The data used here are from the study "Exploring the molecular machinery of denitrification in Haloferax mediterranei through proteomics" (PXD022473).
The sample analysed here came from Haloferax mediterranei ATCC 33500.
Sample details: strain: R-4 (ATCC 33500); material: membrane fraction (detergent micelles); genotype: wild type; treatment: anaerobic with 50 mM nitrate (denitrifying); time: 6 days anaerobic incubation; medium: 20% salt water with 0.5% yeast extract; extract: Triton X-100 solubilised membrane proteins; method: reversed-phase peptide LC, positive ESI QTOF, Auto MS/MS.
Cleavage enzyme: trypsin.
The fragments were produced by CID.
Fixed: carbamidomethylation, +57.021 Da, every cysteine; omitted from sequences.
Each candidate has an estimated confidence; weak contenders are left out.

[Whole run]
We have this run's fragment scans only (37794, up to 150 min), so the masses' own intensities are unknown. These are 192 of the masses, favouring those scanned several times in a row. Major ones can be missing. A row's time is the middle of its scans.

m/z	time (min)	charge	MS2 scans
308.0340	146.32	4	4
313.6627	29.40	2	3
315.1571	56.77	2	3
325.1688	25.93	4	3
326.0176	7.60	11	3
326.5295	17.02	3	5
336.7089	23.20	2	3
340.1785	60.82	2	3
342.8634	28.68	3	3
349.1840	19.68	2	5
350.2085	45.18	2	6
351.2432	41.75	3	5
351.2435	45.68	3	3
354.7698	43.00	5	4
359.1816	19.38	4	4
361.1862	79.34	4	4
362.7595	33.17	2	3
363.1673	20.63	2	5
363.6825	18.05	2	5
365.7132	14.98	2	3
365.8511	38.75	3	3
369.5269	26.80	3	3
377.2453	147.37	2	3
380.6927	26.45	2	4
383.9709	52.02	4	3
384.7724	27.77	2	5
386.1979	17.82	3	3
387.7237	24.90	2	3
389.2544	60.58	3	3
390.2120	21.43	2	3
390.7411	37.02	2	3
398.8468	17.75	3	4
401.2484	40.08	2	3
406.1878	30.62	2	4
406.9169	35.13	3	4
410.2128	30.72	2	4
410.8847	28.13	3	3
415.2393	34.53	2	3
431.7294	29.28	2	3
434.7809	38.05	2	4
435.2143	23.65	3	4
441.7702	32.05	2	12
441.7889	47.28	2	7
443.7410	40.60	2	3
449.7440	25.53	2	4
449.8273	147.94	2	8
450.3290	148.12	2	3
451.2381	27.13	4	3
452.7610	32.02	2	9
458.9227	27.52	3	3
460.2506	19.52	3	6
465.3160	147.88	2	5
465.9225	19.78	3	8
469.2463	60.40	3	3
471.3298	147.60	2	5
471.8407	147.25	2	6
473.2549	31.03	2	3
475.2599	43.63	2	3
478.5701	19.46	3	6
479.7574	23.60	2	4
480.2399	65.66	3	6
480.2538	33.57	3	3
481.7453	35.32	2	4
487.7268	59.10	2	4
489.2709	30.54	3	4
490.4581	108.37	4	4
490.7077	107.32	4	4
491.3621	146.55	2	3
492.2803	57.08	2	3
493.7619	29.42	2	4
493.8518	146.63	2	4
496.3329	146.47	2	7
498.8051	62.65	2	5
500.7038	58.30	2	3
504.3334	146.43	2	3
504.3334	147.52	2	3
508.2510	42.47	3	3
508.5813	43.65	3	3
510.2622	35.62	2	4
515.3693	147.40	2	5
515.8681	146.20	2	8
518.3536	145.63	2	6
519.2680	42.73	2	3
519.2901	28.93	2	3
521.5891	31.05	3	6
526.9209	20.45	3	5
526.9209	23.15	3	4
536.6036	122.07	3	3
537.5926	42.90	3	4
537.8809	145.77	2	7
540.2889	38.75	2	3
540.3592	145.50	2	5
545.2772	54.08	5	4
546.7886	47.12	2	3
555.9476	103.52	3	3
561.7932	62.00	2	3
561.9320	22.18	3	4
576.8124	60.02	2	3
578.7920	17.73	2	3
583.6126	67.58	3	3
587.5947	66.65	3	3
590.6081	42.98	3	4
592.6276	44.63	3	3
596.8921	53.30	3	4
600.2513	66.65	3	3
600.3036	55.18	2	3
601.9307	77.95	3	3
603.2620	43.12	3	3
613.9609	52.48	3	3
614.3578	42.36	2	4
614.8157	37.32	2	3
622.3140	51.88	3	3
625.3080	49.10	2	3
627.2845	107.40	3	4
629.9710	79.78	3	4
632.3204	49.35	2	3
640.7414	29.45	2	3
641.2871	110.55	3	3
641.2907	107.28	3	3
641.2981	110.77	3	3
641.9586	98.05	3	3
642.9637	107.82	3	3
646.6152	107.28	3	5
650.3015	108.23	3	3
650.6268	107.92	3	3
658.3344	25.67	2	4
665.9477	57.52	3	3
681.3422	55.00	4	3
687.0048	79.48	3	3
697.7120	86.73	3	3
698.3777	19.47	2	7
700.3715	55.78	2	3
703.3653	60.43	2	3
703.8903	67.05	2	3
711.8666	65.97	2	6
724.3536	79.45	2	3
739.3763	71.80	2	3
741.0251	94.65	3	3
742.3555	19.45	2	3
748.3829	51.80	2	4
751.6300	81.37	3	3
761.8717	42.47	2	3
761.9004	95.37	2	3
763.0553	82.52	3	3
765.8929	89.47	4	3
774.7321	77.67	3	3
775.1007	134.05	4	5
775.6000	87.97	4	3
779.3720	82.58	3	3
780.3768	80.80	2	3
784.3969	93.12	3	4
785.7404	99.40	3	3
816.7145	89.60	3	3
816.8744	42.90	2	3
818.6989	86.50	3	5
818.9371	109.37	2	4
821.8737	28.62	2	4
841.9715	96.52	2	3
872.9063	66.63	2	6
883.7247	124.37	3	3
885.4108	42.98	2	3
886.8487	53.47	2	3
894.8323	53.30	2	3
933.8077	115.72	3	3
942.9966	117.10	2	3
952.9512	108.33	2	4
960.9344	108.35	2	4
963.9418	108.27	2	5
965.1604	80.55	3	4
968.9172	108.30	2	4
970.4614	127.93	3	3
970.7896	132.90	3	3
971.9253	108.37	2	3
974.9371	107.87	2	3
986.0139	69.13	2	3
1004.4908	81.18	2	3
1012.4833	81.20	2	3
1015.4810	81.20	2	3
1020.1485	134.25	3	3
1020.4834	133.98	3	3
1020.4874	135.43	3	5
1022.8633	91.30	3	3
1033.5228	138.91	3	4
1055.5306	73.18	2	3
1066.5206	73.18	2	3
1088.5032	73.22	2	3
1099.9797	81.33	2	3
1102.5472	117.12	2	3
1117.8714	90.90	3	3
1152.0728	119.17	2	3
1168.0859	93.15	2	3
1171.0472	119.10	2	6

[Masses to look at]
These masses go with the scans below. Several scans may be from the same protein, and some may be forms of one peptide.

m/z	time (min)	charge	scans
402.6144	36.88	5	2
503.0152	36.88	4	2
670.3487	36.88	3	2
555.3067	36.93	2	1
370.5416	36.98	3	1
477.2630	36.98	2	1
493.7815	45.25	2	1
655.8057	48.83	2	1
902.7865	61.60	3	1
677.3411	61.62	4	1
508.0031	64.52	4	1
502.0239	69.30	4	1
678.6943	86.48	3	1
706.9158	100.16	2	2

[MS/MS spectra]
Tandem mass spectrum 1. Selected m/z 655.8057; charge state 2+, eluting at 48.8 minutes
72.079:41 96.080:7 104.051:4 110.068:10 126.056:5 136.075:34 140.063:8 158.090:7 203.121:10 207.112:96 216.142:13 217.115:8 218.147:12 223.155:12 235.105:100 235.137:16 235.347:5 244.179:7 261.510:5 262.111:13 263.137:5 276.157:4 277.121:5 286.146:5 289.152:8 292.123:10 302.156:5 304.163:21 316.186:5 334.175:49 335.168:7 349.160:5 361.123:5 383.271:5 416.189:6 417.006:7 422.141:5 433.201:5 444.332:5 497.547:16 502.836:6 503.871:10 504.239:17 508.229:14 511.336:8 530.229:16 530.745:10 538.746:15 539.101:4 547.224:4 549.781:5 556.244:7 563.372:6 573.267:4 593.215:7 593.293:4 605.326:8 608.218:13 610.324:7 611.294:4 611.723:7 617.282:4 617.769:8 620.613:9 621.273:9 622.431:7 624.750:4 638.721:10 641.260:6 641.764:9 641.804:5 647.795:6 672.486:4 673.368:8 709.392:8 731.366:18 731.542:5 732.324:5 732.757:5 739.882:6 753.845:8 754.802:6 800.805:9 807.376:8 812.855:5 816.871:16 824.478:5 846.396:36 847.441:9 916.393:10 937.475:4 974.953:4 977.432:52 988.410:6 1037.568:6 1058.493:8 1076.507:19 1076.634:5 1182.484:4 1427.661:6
Proposed sequence: AYVMDNLAEER - very high, 99%
Annotation: 72.079: imm V, 104.051: imm M, 136.075: imm Y, 158.090: y1-NH3, 207.112: a2, 235.105: b2, 263.137: internal YV, 286.146: y2-H2O, 304.163: y2, 334.175: b3, 433.201: y3, 504.239: y4, 538.746: y9++, 611.294: y10-H2O++, 731.366: y6, 807.376: b7, 846.396: y7, 977.432: y8, 1058.493: y9-H2O, 1076.507: y9

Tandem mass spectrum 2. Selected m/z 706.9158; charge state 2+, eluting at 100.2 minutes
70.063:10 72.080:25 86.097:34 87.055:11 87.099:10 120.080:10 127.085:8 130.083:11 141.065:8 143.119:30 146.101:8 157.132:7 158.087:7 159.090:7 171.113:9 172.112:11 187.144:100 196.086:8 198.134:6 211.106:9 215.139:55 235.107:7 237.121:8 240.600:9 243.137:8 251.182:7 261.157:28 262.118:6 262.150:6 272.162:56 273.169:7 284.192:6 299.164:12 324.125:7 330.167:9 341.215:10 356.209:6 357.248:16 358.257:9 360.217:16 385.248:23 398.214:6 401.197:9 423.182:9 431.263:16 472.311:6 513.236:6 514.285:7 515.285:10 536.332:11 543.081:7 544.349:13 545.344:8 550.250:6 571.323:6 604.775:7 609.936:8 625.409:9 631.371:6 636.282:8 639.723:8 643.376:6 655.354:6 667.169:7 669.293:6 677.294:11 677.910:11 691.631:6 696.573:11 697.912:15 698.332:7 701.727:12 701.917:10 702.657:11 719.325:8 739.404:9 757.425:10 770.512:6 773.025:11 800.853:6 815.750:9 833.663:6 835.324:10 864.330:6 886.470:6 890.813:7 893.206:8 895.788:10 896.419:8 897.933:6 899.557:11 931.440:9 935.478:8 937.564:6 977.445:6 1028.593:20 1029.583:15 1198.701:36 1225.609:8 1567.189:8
Proposed sequence: TLGIEELIIAVNK - high, 90%
Annotation: 72.080: imm V, 86.097: imm L/I, 87.055: imm N, 187.144: a2, 215.139: b2, 261.157: y2, 272.162: b3, 357.248: a4, 360.217: y3, 385.248: b4, 431.263: y4, 514.285: b5, 544.349: y5, 697.912: p-H2O++, 770.512: y7, 899.557: y8, 1028.593: y9, 1198.701: y11

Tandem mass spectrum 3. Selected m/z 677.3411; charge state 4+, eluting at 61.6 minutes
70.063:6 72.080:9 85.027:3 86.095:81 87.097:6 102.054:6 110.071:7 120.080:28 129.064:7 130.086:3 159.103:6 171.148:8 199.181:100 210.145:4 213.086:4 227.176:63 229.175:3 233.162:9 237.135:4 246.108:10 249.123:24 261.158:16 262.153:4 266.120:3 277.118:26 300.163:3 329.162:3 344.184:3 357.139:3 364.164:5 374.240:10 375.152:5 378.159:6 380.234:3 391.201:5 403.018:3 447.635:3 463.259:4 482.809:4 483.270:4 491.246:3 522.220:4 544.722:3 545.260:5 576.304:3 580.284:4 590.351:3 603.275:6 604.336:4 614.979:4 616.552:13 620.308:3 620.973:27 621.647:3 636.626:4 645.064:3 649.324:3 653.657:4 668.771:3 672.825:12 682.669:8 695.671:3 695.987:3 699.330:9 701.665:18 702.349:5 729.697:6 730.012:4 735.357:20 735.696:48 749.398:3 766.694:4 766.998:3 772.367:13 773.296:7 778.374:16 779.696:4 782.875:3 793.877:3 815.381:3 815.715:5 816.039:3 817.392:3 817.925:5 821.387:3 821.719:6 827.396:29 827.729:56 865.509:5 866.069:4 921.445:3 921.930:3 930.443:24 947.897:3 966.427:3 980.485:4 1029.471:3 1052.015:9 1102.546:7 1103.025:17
Proposed sequence: LLFETGSVPEHVIEQHREEAEEK - high, 90%
Annotation: 70.063: imm P, 72.080: imm V, 86.095: imm L/I, 87.097: imm L/I isotope, 102.054: imm E, 110.071: imm H, 120.080: imm F, 130.086: y1-NH3, 199.181: a2, 227.176: b2, 237.135: internal HV, 246.108: internal TGS, 249.123: internal FE-CO, 261.158: internal LF, 277.118: internal FE, 364.164: internal PEH, 374.240: b3, 375.152: internal ETGS, 491.246: internal LFET, 545.260: y13+++, 604.336: b5, 653.657: y16+++, 672.825: p-H2O++++, 682.669: y17+++, 699.330: y11++, 701.665: y18+++, 735.357: y19+++, 735.696: y19+++ isotope, 778.374: y20+++, 817.392: y13++, 827.396: y21+++, 827.729: y21+++ isotope, 921.445: y15-H2O++, 921.930: y15-NH3++, 930.443: y15++, 1052.015: y18++, 1102.546: y19++

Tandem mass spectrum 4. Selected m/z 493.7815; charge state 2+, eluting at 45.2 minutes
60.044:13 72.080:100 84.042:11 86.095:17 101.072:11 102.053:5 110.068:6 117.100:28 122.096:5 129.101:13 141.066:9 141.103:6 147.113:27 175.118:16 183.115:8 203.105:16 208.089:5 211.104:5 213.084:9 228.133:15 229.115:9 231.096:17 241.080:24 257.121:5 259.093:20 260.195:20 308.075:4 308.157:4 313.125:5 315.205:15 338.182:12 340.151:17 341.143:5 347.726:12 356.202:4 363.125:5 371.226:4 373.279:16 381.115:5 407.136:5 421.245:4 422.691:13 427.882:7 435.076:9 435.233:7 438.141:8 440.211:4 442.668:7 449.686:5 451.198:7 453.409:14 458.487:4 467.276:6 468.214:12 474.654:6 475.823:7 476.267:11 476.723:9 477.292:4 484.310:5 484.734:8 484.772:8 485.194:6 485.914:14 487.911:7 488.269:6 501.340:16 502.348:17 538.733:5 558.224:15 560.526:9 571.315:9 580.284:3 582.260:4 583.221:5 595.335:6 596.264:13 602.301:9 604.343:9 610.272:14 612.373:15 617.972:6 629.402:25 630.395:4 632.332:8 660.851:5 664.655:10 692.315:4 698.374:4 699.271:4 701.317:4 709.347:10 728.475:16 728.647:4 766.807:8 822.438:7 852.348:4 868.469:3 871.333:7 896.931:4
Proposed sequence: EEVQQLLK - very high, 99%
Annotation: 72.080: imm V, 86.095: imm L/I, 101.072: imm Q, 102.053: a1, 147.113: y1, 231.096: a2, 241.080: b2-H2O, 259.093: b2, 260.195: y2, 315.205: y5++, 340.151: b3-H2O, 373.279: y3, 468.214: b4-H2O, 484.310: y4-NH3, 484.772: p-H2O++, 501.340: y4, 596.264: b5-H2O, 612.373: y5-NH3, 629.402: y5, 709.347: b6-H2O, 728.475: y6, 822.438: b7-H2O

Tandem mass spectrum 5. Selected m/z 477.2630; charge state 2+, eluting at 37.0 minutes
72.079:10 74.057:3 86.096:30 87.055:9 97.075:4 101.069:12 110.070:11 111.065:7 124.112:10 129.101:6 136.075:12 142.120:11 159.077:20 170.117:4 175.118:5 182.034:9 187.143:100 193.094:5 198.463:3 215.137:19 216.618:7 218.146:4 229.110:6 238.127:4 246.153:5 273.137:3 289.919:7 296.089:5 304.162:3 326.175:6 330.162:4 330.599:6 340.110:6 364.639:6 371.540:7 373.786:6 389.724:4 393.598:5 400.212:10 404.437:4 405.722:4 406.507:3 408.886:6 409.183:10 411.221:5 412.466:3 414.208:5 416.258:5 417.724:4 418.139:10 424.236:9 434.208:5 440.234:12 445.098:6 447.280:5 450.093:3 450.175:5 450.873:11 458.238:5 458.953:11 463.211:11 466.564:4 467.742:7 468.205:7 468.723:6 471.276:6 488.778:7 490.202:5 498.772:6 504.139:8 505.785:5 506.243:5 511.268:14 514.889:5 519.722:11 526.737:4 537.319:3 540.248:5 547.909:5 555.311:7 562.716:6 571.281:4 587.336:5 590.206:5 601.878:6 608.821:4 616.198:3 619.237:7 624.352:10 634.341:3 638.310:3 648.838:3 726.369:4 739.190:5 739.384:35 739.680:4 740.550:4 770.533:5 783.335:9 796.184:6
Proposed sequence: TIDIAHQR - very high, 98%
Annotation: 86.096: imm L/I, 101.069: imm Q, 110.070: imm H, 175.118: y1, 187.143: a2, 215.137: b2, 304.162: y5-NH3++, 326.175: b6++, 330.162: b3, 417.724: y7-H2O++, 440.234: y3, 511.268: y4, 624.352: y5, 739.384: y6

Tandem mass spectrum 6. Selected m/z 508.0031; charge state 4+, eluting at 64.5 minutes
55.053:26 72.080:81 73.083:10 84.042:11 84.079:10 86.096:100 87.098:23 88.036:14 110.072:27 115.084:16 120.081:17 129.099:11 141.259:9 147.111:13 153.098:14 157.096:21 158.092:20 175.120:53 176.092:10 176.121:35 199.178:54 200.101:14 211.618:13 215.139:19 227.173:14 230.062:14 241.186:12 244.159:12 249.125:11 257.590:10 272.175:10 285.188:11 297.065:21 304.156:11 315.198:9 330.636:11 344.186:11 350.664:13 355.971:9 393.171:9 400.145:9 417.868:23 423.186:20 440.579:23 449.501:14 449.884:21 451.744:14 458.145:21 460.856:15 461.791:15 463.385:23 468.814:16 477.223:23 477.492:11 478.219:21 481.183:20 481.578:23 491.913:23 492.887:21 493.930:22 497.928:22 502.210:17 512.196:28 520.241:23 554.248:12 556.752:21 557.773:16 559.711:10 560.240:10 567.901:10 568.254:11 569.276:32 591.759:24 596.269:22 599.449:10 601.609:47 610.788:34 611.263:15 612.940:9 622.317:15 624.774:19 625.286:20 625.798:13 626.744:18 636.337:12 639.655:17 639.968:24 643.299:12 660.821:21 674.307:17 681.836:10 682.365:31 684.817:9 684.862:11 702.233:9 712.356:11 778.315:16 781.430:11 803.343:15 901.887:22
Proposed sequence: LLFETGSVPEHVIEQHR and a calcium ion in place of two protons (+37.947 Da), position not fixed by the fragments - low, 40%
Annotation: 72.080: imm V, 73.083: imm V isotope, 86.096: imm L/I, 110.072: imm H, 120.081: imm F, 158.092: y1-NH3, 175.120: y1, 199.178: a2, 227.173: b2, 569.276: y4, 591.759: y9++, 601.609: y15+++, 624.774: b11++, 674.307: b12++, 682.365: y5, 684.817: y11++, 781.430: y6

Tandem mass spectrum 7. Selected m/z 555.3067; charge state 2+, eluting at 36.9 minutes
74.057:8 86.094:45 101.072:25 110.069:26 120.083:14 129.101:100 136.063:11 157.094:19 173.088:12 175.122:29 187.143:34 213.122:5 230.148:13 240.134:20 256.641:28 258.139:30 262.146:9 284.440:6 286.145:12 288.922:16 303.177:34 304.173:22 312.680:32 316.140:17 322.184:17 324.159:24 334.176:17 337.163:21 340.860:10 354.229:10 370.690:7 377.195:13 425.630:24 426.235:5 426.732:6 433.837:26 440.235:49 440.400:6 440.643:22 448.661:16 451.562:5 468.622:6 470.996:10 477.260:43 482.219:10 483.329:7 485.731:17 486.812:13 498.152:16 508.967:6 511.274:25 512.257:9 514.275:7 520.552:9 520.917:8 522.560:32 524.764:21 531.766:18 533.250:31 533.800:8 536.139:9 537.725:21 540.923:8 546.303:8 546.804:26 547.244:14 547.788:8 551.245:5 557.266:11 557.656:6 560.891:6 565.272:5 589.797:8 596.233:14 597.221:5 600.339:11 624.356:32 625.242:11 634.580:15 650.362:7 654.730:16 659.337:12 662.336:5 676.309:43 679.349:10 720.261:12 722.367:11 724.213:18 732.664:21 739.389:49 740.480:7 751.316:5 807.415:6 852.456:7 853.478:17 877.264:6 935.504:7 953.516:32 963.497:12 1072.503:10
Compared with scan 5, this peptide measures about 156.09 Da heavier. Shared peaks include scan 5's y1, y3, y4, y5 and y6.
Proposed sequence: GVTIDIAHQR - very high, 99%
Annotation: 86.094: imm L/I, 101.072: imm Q, 110.069: imm H, 129.101: a2, 175.122: y1, 230.148: a3, 240.134: b3-H2O, 303.177: y2, 304.173: y5-NH3++, 312.680: y5++, 322.184: internal IAH, 337.163: internal AHQ, 426.732: y7++, 440.235: y3, 477.260: y8++, 511.274: y4, 546.303: p-H2O++, 546.804: p-NH3++, 624.356: y5, 722.367: y6-NH3, 739.389: y6, 852.456: y7, 935.504: b9, 953.516: y8

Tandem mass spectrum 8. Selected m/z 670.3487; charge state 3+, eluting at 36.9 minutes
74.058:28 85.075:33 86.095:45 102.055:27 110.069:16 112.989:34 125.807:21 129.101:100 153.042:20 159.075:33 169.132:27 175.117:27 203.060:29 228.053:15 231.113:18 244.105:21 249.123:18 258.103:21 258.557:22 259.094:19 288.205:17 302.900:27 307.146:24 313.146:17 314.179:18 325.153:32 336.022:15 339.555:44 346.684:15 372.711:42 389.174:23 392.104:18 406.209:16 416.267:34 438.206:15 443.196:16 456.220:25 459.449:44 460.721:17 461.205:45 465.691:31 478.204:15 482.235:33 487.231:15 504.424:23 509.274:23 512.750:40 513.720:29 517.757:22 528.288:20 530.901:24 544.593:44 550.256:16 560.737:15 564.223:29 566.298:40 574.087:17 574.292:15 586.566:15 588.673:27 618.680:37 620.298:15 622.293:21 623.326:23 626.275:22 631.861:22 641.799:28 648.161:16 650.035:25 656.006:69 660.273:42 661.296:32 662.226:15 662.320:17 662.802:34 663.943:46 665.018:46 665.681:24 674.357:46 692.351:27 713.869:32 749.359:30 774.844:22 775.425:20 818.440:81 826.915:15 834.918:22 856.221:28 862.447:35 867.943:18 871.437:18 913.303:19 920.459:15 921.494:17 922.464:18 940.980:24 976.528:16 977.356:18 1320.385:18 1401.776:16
Proposed sequence: SDK[Carbamyl]PHQNLAIIGHVDHGK - very low, 25%; or [Carbamyl]-SDKPHQNLAIIGHVDHGK - very low, 5%
Annotation (top candidate): 86.095: imm L/I, 110.069: imm H, 129.101: y1-H2O, 346.684: y6++, 438.206: y4-H2O, 456.220: y4, 482.235: b8++, 517.757: b9++, 574.292: b10++, 692.351: y6, 749.359: y7, 818.440: y15++, 834.918: b15++, 862.447: y8, 1401.776: y13

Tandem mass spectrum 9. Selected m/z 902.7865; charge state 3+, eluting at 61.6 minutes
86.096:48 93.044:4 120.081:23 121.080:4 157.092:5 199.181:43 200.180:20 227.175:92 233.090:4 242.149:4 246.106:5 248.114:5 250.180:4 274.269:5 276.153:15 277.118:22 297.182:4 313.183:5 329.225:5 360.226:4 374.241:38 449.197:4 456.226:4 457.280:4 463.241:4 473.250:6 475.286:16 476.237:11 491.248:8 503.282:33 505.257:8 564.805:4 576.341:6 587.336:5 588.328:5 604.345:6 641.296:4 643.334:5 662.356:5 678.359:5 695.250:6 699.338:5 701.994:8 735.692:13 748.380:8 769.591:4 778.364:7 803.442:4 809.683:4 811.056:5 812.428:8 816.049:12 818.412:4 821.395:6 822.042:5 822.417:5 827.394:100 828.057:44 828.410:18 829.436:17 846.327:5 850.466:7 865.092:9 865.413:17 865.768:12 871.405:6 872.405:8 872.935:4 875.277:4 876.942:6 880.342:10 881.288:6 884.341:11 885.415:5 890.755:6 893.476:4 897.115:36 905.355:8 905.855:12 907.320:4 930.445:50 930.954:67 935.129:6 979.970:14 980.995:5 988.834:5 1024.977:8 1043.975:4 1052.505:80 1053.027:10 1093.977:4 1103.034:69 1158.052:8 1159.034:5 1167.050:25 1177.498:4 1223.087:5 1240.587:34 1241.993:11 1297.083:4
The same neutral mass as scan 3, in a different charge state and at about the same time. Shared peaks include scan 3's b2, b3, b5, y11++, y15++, y20+++ and y21+++.
Proposed sequence: LLFETGSVPEHVIEQHREEAEEK - high, 90%
Annotation: 86.096: imm L/I, 120.081: imm F, 199.181: a2, 227.175: b2, 246.106: internal TGS, 276.153: y2, 374.241: b3, 476.237: y4, 491.248: internal LFET, 503.282: b4, 576.341: a5, 604.345: b5, 643.334: b6-H2O, 699.338: y11++, 748.380: b7, 778.364: y20+++, 827.394: y21+++, 829.436: b8-H2O, 865.092: y22+++, 872.405: y7-H2O, 897.115: p-NH3+++, 930.445: y15++, 930.954: y15++ isotope, 979.970: y16++, 1158.052: y20-H2O++, 1167.050: y20++, 1240.587: y21++

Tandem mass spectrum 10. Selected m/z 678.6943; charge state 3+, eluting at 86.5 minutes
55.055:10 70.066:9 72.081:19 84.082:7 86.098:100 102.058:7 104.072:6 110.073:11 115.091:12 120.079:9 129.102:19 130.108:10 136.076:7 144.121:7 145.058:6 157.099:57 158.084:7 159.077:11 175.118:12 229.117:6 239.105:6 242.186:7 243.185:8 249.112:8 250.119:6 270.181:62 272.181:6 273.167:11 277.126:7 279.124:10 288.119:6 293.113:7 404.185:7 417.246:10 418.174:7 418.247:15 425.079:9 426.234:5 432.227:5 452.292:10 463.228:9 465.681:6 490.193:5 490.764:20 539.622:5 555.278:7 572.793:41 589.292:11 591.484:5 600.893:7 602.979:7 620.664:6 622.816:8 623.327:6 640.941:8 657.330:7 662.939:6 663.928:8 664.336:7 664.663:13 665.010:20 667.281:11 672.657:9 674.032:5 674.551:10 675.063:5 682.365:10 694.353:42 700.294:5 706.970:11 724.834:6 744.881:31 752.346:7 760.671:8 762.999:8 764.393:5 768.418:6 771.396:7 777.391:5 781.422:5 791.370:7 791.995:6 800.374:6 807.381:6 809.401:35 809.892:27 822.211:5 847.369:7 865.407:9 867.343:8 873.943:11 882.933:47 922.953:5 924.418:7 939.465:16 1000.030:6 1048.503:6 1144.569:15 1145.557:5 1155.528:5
Proposed sequence: [Carbamyl]-LLFETGSVPEHVIEQHR - high, 85%
Annotation: 70.066: imm P, 72.081: imm V, 86.098: imm L/I, 110.073: imm H, 120.079: imm F, 129.102: a1, 145.058: internal GS, 157.099: b1, 175.118: y1, 242.186: a2, 270.181: b2, 288.119: internal ETG, 417.246: b3, 463.228: internal VPEH, 572.793: y9++, 657.330: y11-NH3++, 664.336: y5-H2O, 682.365: y5, 694.353: y12++, 744.881: y13++, 764.393: y6-NH3, 781.422: y6, 809.401: y14++, 873.943: y15-H2O++, 882.933: y15++, 939.465: y16++, 1144.569: y9

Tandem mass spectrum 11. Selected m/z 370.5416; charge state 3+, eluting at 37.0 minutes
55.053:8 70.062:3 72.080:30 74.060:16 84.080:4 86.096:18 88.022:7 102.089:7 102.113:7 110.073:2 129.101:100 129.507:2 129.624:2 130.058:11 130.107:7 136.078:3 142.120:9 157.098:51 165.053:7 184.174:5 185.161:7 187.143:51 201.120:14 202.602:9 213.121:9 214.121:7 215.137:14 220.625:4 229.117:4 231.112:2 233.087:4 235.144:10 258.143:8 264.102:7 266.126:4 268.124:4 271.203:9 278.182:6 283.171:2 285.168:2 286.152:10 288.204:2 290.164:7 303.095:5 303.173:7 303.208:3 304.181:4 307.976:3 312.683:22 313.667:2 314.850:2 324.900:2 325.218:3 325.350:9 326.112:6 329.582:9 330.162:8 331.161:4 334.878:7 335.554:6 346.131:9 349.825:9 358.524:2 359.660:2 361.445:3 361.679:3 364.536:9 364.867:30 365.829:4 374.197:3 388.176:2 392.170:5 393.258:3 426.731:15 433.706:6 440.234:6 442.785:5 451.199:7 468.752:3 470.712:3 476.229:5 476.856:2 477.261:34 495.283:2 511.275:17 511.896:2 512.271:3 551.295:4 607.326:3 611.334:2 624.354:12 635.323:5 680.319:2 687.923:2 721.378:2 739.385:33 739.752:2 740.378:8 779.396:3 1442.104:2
Same neutral mass as scan 7, at another charge and at about the same time. Recurring here: scan 7's y2, y3, y4, y5, y5++, y6, y7++ and y8++.
Proposed sequence: GVTIDIAHQR - very high, 99%
Annotation: 72.080: imm V, 74.060: imm T, 86.096: imm L/I, 110.073: imm H, 129.101: a2, 157.098: b2, 187.143: internal TI-CO, 215.137: internal TI, 220.625: y3++, 229.117: internal ID, 258.143: b3, 266.126: internal HQ, 285.168: y2-H2O, 286.152: y2-NH3, 303.173: y2, 312.683: y5++, 361.679: y6-NH3++, 364.536: p-H2O+++, 364.867: p-NH3+++, 426.731: y7++, 440.234: y3, 468.752: y8-NH3++, 477.261: y8++, 511.275: y4, 607.326: y5-NH3, 624.354: y5, 721.378: y6-H2O, 739.385: y6

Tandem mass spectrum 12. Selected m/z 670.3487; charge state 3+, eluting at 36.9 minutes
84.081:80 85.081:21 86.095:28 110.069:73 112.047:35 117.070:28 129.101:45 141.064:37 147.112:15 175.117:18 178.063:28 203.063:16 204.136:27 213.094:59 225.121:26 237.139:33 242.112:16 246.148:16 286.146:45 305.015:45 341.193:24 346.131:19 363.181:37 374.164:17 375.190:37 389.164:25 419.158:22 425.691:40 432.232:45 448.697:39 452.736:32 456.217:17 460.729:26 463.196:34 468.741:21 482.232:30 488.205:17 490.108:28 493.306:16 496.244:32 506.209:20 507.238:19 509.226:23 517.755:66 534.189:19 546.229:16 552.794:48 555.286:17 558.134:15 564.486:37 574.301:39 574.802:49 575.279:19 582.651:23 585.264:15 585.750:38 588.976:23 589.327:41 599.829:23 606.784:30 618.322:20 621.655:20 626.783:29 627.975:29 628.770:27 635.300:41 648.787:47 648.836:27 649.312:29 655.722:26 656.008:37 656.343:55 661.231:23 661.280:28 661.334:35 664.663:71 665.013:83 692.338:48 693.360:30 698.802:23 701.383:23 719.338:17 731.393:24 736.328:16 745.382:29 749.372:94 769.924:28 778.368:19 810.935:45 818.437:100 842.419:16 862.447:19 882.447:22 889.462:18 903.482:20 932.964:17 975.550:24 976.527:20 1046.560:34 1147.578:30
Proposed sequence: SDK[Carbamyl]PHQNLAIIGHVDHGK - low, 50%; or [Carbamyl]-SDKPHQNLAIIGHVDHGK - very low, 35%
Annotation (top candidate): 84.081: imm K-NH3, 86.095: imm L/I, 110.069: imm H, 129.101: y1-H2O, 147.112: y1, 203.063: b2, 204.136: y2, 341.193: y3, 374.164: b3, 375.190: y7++, 425.691: b7++, 456.217: y4, 482.232: b8++, 517.755: b9++, 555.286: y5, 574.301: b10++, 574.802: b10++ isotope, 661.334: internal PHQNLA, 664.663: p-NH3+++, 692.338: y6, 701.383: y13++, 736.328: b6, 749.372: y7, 769.924: y14++, 818.437: y15++, 862.447: y8, 975.550: y9, 1046.560: y10, 1147.578: b10

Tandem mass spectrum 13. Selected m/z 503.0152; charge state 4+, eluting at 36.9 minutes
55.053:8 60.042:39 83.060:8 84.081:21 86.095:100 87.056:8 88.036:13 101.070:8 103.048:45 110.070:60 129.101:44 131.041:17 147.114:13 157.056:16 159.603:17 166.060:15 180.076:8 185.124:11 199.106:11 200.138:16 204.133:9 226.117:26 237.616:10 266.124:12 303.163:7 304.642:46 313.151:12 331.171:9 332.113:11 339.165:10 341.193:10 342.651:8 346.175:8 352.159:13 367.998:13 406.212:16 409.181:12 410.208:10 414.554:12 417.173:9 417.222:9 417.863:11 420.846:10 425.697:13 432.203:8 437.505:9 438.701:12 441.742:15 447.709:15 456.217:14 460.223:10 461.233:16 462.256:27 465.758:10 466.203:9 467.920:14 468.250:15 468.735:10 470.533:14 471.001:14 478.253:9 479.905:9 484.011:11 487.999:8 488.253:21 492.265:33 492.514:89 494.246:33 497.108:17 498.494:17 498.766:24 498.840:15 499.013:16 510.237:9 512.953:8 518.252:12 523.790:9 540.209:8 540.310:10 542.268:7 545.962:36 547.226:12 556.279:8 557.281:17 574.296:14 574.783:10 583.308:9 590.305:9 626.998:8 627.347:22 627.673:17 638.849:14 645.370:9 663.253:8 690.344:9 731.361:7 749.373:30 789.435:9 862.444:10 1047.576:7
Proposed sequence: [Carbamyl]-SDKPHQNLAIIGHVDHGK - low, 60%; or SDK[Carbamyl]PHQNLAIIGHVDHGK - very low, 10%
Annotation (top candidate): 84.081: imm K-NH3, 86.095: imm L/I, 87.056: imm N, 101.070: imm Q, 110.070: imm H, 129.101: y1-H2O, 147.114: y1, 204.133: y2, 304.642: b5++, 341.193: y3, 346.175: a3, 352.159: internal HVD, 409.181: internal GHVD, 417.173: b7-NH3++, 425.697: b7++, 456.217: y4, 467.920: y13+++, 468.250: y13+++ isotope, 498.766: p-NH3++++, 499.013: p-NH3++++ isotope, 523.790: y10++, 545.962: y15+++, 574.296: b10++, 590.305: internal PHQNL, 626.998: y17+++, 731.361: y7-H2O, 749.373: y7, 862.444: y8

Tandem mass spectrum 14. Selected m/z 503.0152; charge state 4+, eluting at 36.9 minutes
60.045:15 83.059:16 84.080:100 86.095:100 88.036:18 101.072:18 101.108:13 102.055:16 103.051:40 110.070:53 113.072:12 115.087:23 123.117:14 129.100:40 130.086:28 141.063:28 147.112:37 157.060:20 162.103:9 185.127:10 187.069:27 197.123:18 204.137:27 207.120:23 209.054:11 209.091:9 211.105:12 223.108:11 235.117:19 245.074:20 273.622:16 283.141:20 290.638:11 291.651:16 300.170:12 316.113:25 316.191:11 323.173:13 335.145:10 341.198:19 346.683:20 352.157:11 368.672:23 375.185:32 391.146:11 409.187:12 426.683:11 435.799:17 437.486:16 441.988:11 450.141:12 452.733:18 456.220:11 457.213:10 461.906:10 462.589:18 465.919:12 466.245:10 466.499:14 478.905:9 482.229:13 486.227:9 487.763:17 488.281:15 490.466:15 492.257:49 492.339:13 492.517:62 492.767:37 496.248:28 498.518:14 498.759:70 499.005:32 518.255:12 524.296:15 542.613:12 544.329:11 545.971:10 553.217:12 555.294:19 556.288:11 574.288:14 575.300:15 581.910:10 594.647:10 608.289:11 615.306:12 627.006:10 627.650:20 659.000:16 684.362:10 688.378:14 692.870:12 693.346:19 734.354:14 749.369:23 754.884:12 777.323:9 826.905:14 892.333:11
Proposed sequence: [Carbamyl]-SDKPHQNLAIIGHVDHGK - moderate, 70%; or SDK[Carbamyl]PHQNLAIIGHVDHGK - very low, 15%
Annotation (top candidate): 60.045: imm S, 84.080: imm K-NH3, 86.095: imm L/I, 101.072: imm Q, 101.108: imm K, 103.051: a1, 110.070: imm H, 130.086: y1-NH3, 147.112: y1, 204.137: y2, 341.198: y3, 346.683: y6++, 368.672: b6++, 375.185: y7++, 409.187: internal GHVD, 456.220: y4, 482.229: b8++, 488.281: y9++, 498.518: p-H2O++++, 498.759: p-NH3++++, 499.005: p-NH3++++ isotope, 545.971: y15+++, 555.294: y5, 574.288: b10++, 608.289: b5, 627.006: y17+++, 692.870: y13-NH3++, 749.369: y7

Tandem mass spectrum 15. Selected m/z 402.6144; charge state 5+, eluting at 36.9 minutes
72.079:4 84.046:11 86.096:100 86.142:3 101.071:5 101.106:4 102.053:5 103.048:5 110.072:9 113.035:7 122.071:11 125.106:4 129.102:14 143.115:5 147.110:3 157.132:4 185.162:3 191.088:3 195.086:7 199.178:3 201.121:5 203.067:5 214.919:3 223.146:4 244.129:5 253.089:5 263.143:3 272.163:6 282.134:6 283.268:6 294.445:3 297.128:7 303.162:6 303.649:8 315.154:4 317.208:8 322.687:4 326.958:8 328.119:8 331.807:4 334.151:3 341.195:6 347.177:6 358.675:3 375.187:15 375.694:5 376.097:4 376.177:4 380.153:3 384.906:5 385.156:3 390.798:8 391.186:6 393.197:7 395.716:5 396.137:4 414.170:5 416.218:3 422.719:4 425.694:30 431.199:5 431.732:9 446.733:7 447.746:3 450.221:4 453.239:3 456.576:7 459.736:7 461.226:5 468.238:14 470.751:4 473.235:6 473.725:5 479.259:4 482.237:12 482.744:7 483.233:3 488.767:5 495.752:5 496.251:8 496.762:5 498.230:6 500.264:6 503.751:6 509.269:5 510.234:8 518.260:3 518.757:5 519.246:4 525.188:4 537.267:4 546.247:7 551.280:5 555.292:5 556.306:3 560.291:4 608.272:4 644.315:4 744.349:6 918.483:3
Proposed sequence: unidentified

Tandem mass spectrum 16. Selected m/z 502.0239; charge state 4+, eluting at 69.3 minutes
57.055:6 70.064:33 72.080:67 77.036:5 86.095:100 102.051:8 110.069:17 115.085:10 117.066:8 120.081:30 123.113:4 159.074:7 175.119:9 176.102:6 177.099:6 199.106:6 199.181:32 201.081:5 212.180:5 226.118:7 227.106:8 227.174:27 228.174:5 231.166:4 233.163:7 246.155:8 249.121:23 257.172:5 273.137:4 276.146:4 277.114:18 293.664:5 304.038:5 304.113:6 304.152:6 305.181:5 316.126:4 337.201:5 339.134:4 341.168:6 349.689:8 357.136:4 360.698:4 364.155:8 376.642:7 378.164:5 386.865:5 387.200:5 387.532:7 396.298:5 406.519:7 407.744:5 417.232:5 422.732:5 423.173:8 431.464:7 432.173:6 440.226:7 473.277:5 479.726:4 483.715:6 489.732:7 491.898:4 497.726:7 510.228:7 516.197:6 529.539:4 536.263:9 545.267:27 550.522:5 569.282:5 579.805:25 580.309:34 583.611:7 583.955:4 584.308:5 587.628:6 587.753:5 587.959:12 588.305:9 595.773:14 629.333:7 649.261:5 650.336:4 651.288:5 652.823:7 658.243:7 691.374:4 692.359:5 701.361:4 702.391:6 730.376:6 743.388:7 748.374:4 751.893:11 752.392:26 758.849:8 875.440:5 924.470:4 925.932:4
Proposed sequence: LLFETGSVPEHIIEQHR - high, 90%
Annotation: 70.064: imm P, 72.080: imm V, 86.095: imm L/I, 110.069: imm H, 120.081: imm F, 159.074: internal TG, 175.119: y1, 199.181: a2, 227.174: b2, 249.121: internal FE-CO, 277.114: internal FE, 378.164: internal FET, 386.865: y9+++, 387.200: y9+++ isotope, 387.532: y9+++ 2nd isotope, 440.226: y3, 569.282: y4, 579.805: y9++, 580.309: y9++ isotope, 629.333: y10++, 692.359: y12-H2O++, 701.361: y12++, 730.376: b7-H2O, 743.388: y13-NH3++, 748.374: b7, 751.893: y13++

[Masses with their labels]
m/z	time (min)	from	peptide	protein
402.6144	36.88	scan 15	unlabelled	-
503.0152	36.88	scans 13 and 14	[Carbamyl]-SDKPHQNLAIIGHVDHGK (site uncertain)	tef1A
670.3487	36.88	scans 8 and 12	SDK[Carbamyl]PHQNLAIIGHVDHGK (site uncertain)	tef1A
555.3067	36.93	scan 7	GVTIDIAHQR	a variant or close relative of tef1A
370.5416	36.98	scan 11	GVTIDIAHQR	a variant or close relative of tef1A
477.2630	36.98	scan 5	TIDIAHQR	a variant or close relative of tef1A
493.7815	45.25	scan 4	EEVQQLLK	a variant or close relative of tef1A
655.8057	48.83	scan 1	AYVMDNLAEER	tef1A
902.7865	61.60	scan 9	LLFETGSVPEHVIEQHREEAEEK	tef1A
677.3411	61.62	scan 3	LLFETGSVPEHVIEQHREEAEEK	tef1A
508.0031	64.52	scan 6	LLFETGSVPEHVIEQHR with a calcium ion in place of two protons (+37.947 Da) (unlocalised) (only a guess)	tef1A, if the peptide is right
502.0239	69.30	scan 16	LLFETGSVPEHIIEQHR	a variant or close relative of tef1A
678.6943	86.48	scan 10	[Carbamyl]-LLFETGSVPEHVIEQHR	tef1A
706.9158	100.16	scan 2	TLGIEELIIAVNK	a variant or close relative of tef1A

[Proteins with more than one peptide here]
- Scans 1, 2, 3, 4, 5, 7, 9, 10, 11, 12, 14 and 16: 9 peptides of Elongation factor 1-alpha (tef1A, I3R1H3) or of its close relatives. Scans 6, 8 and 13 may belong here too.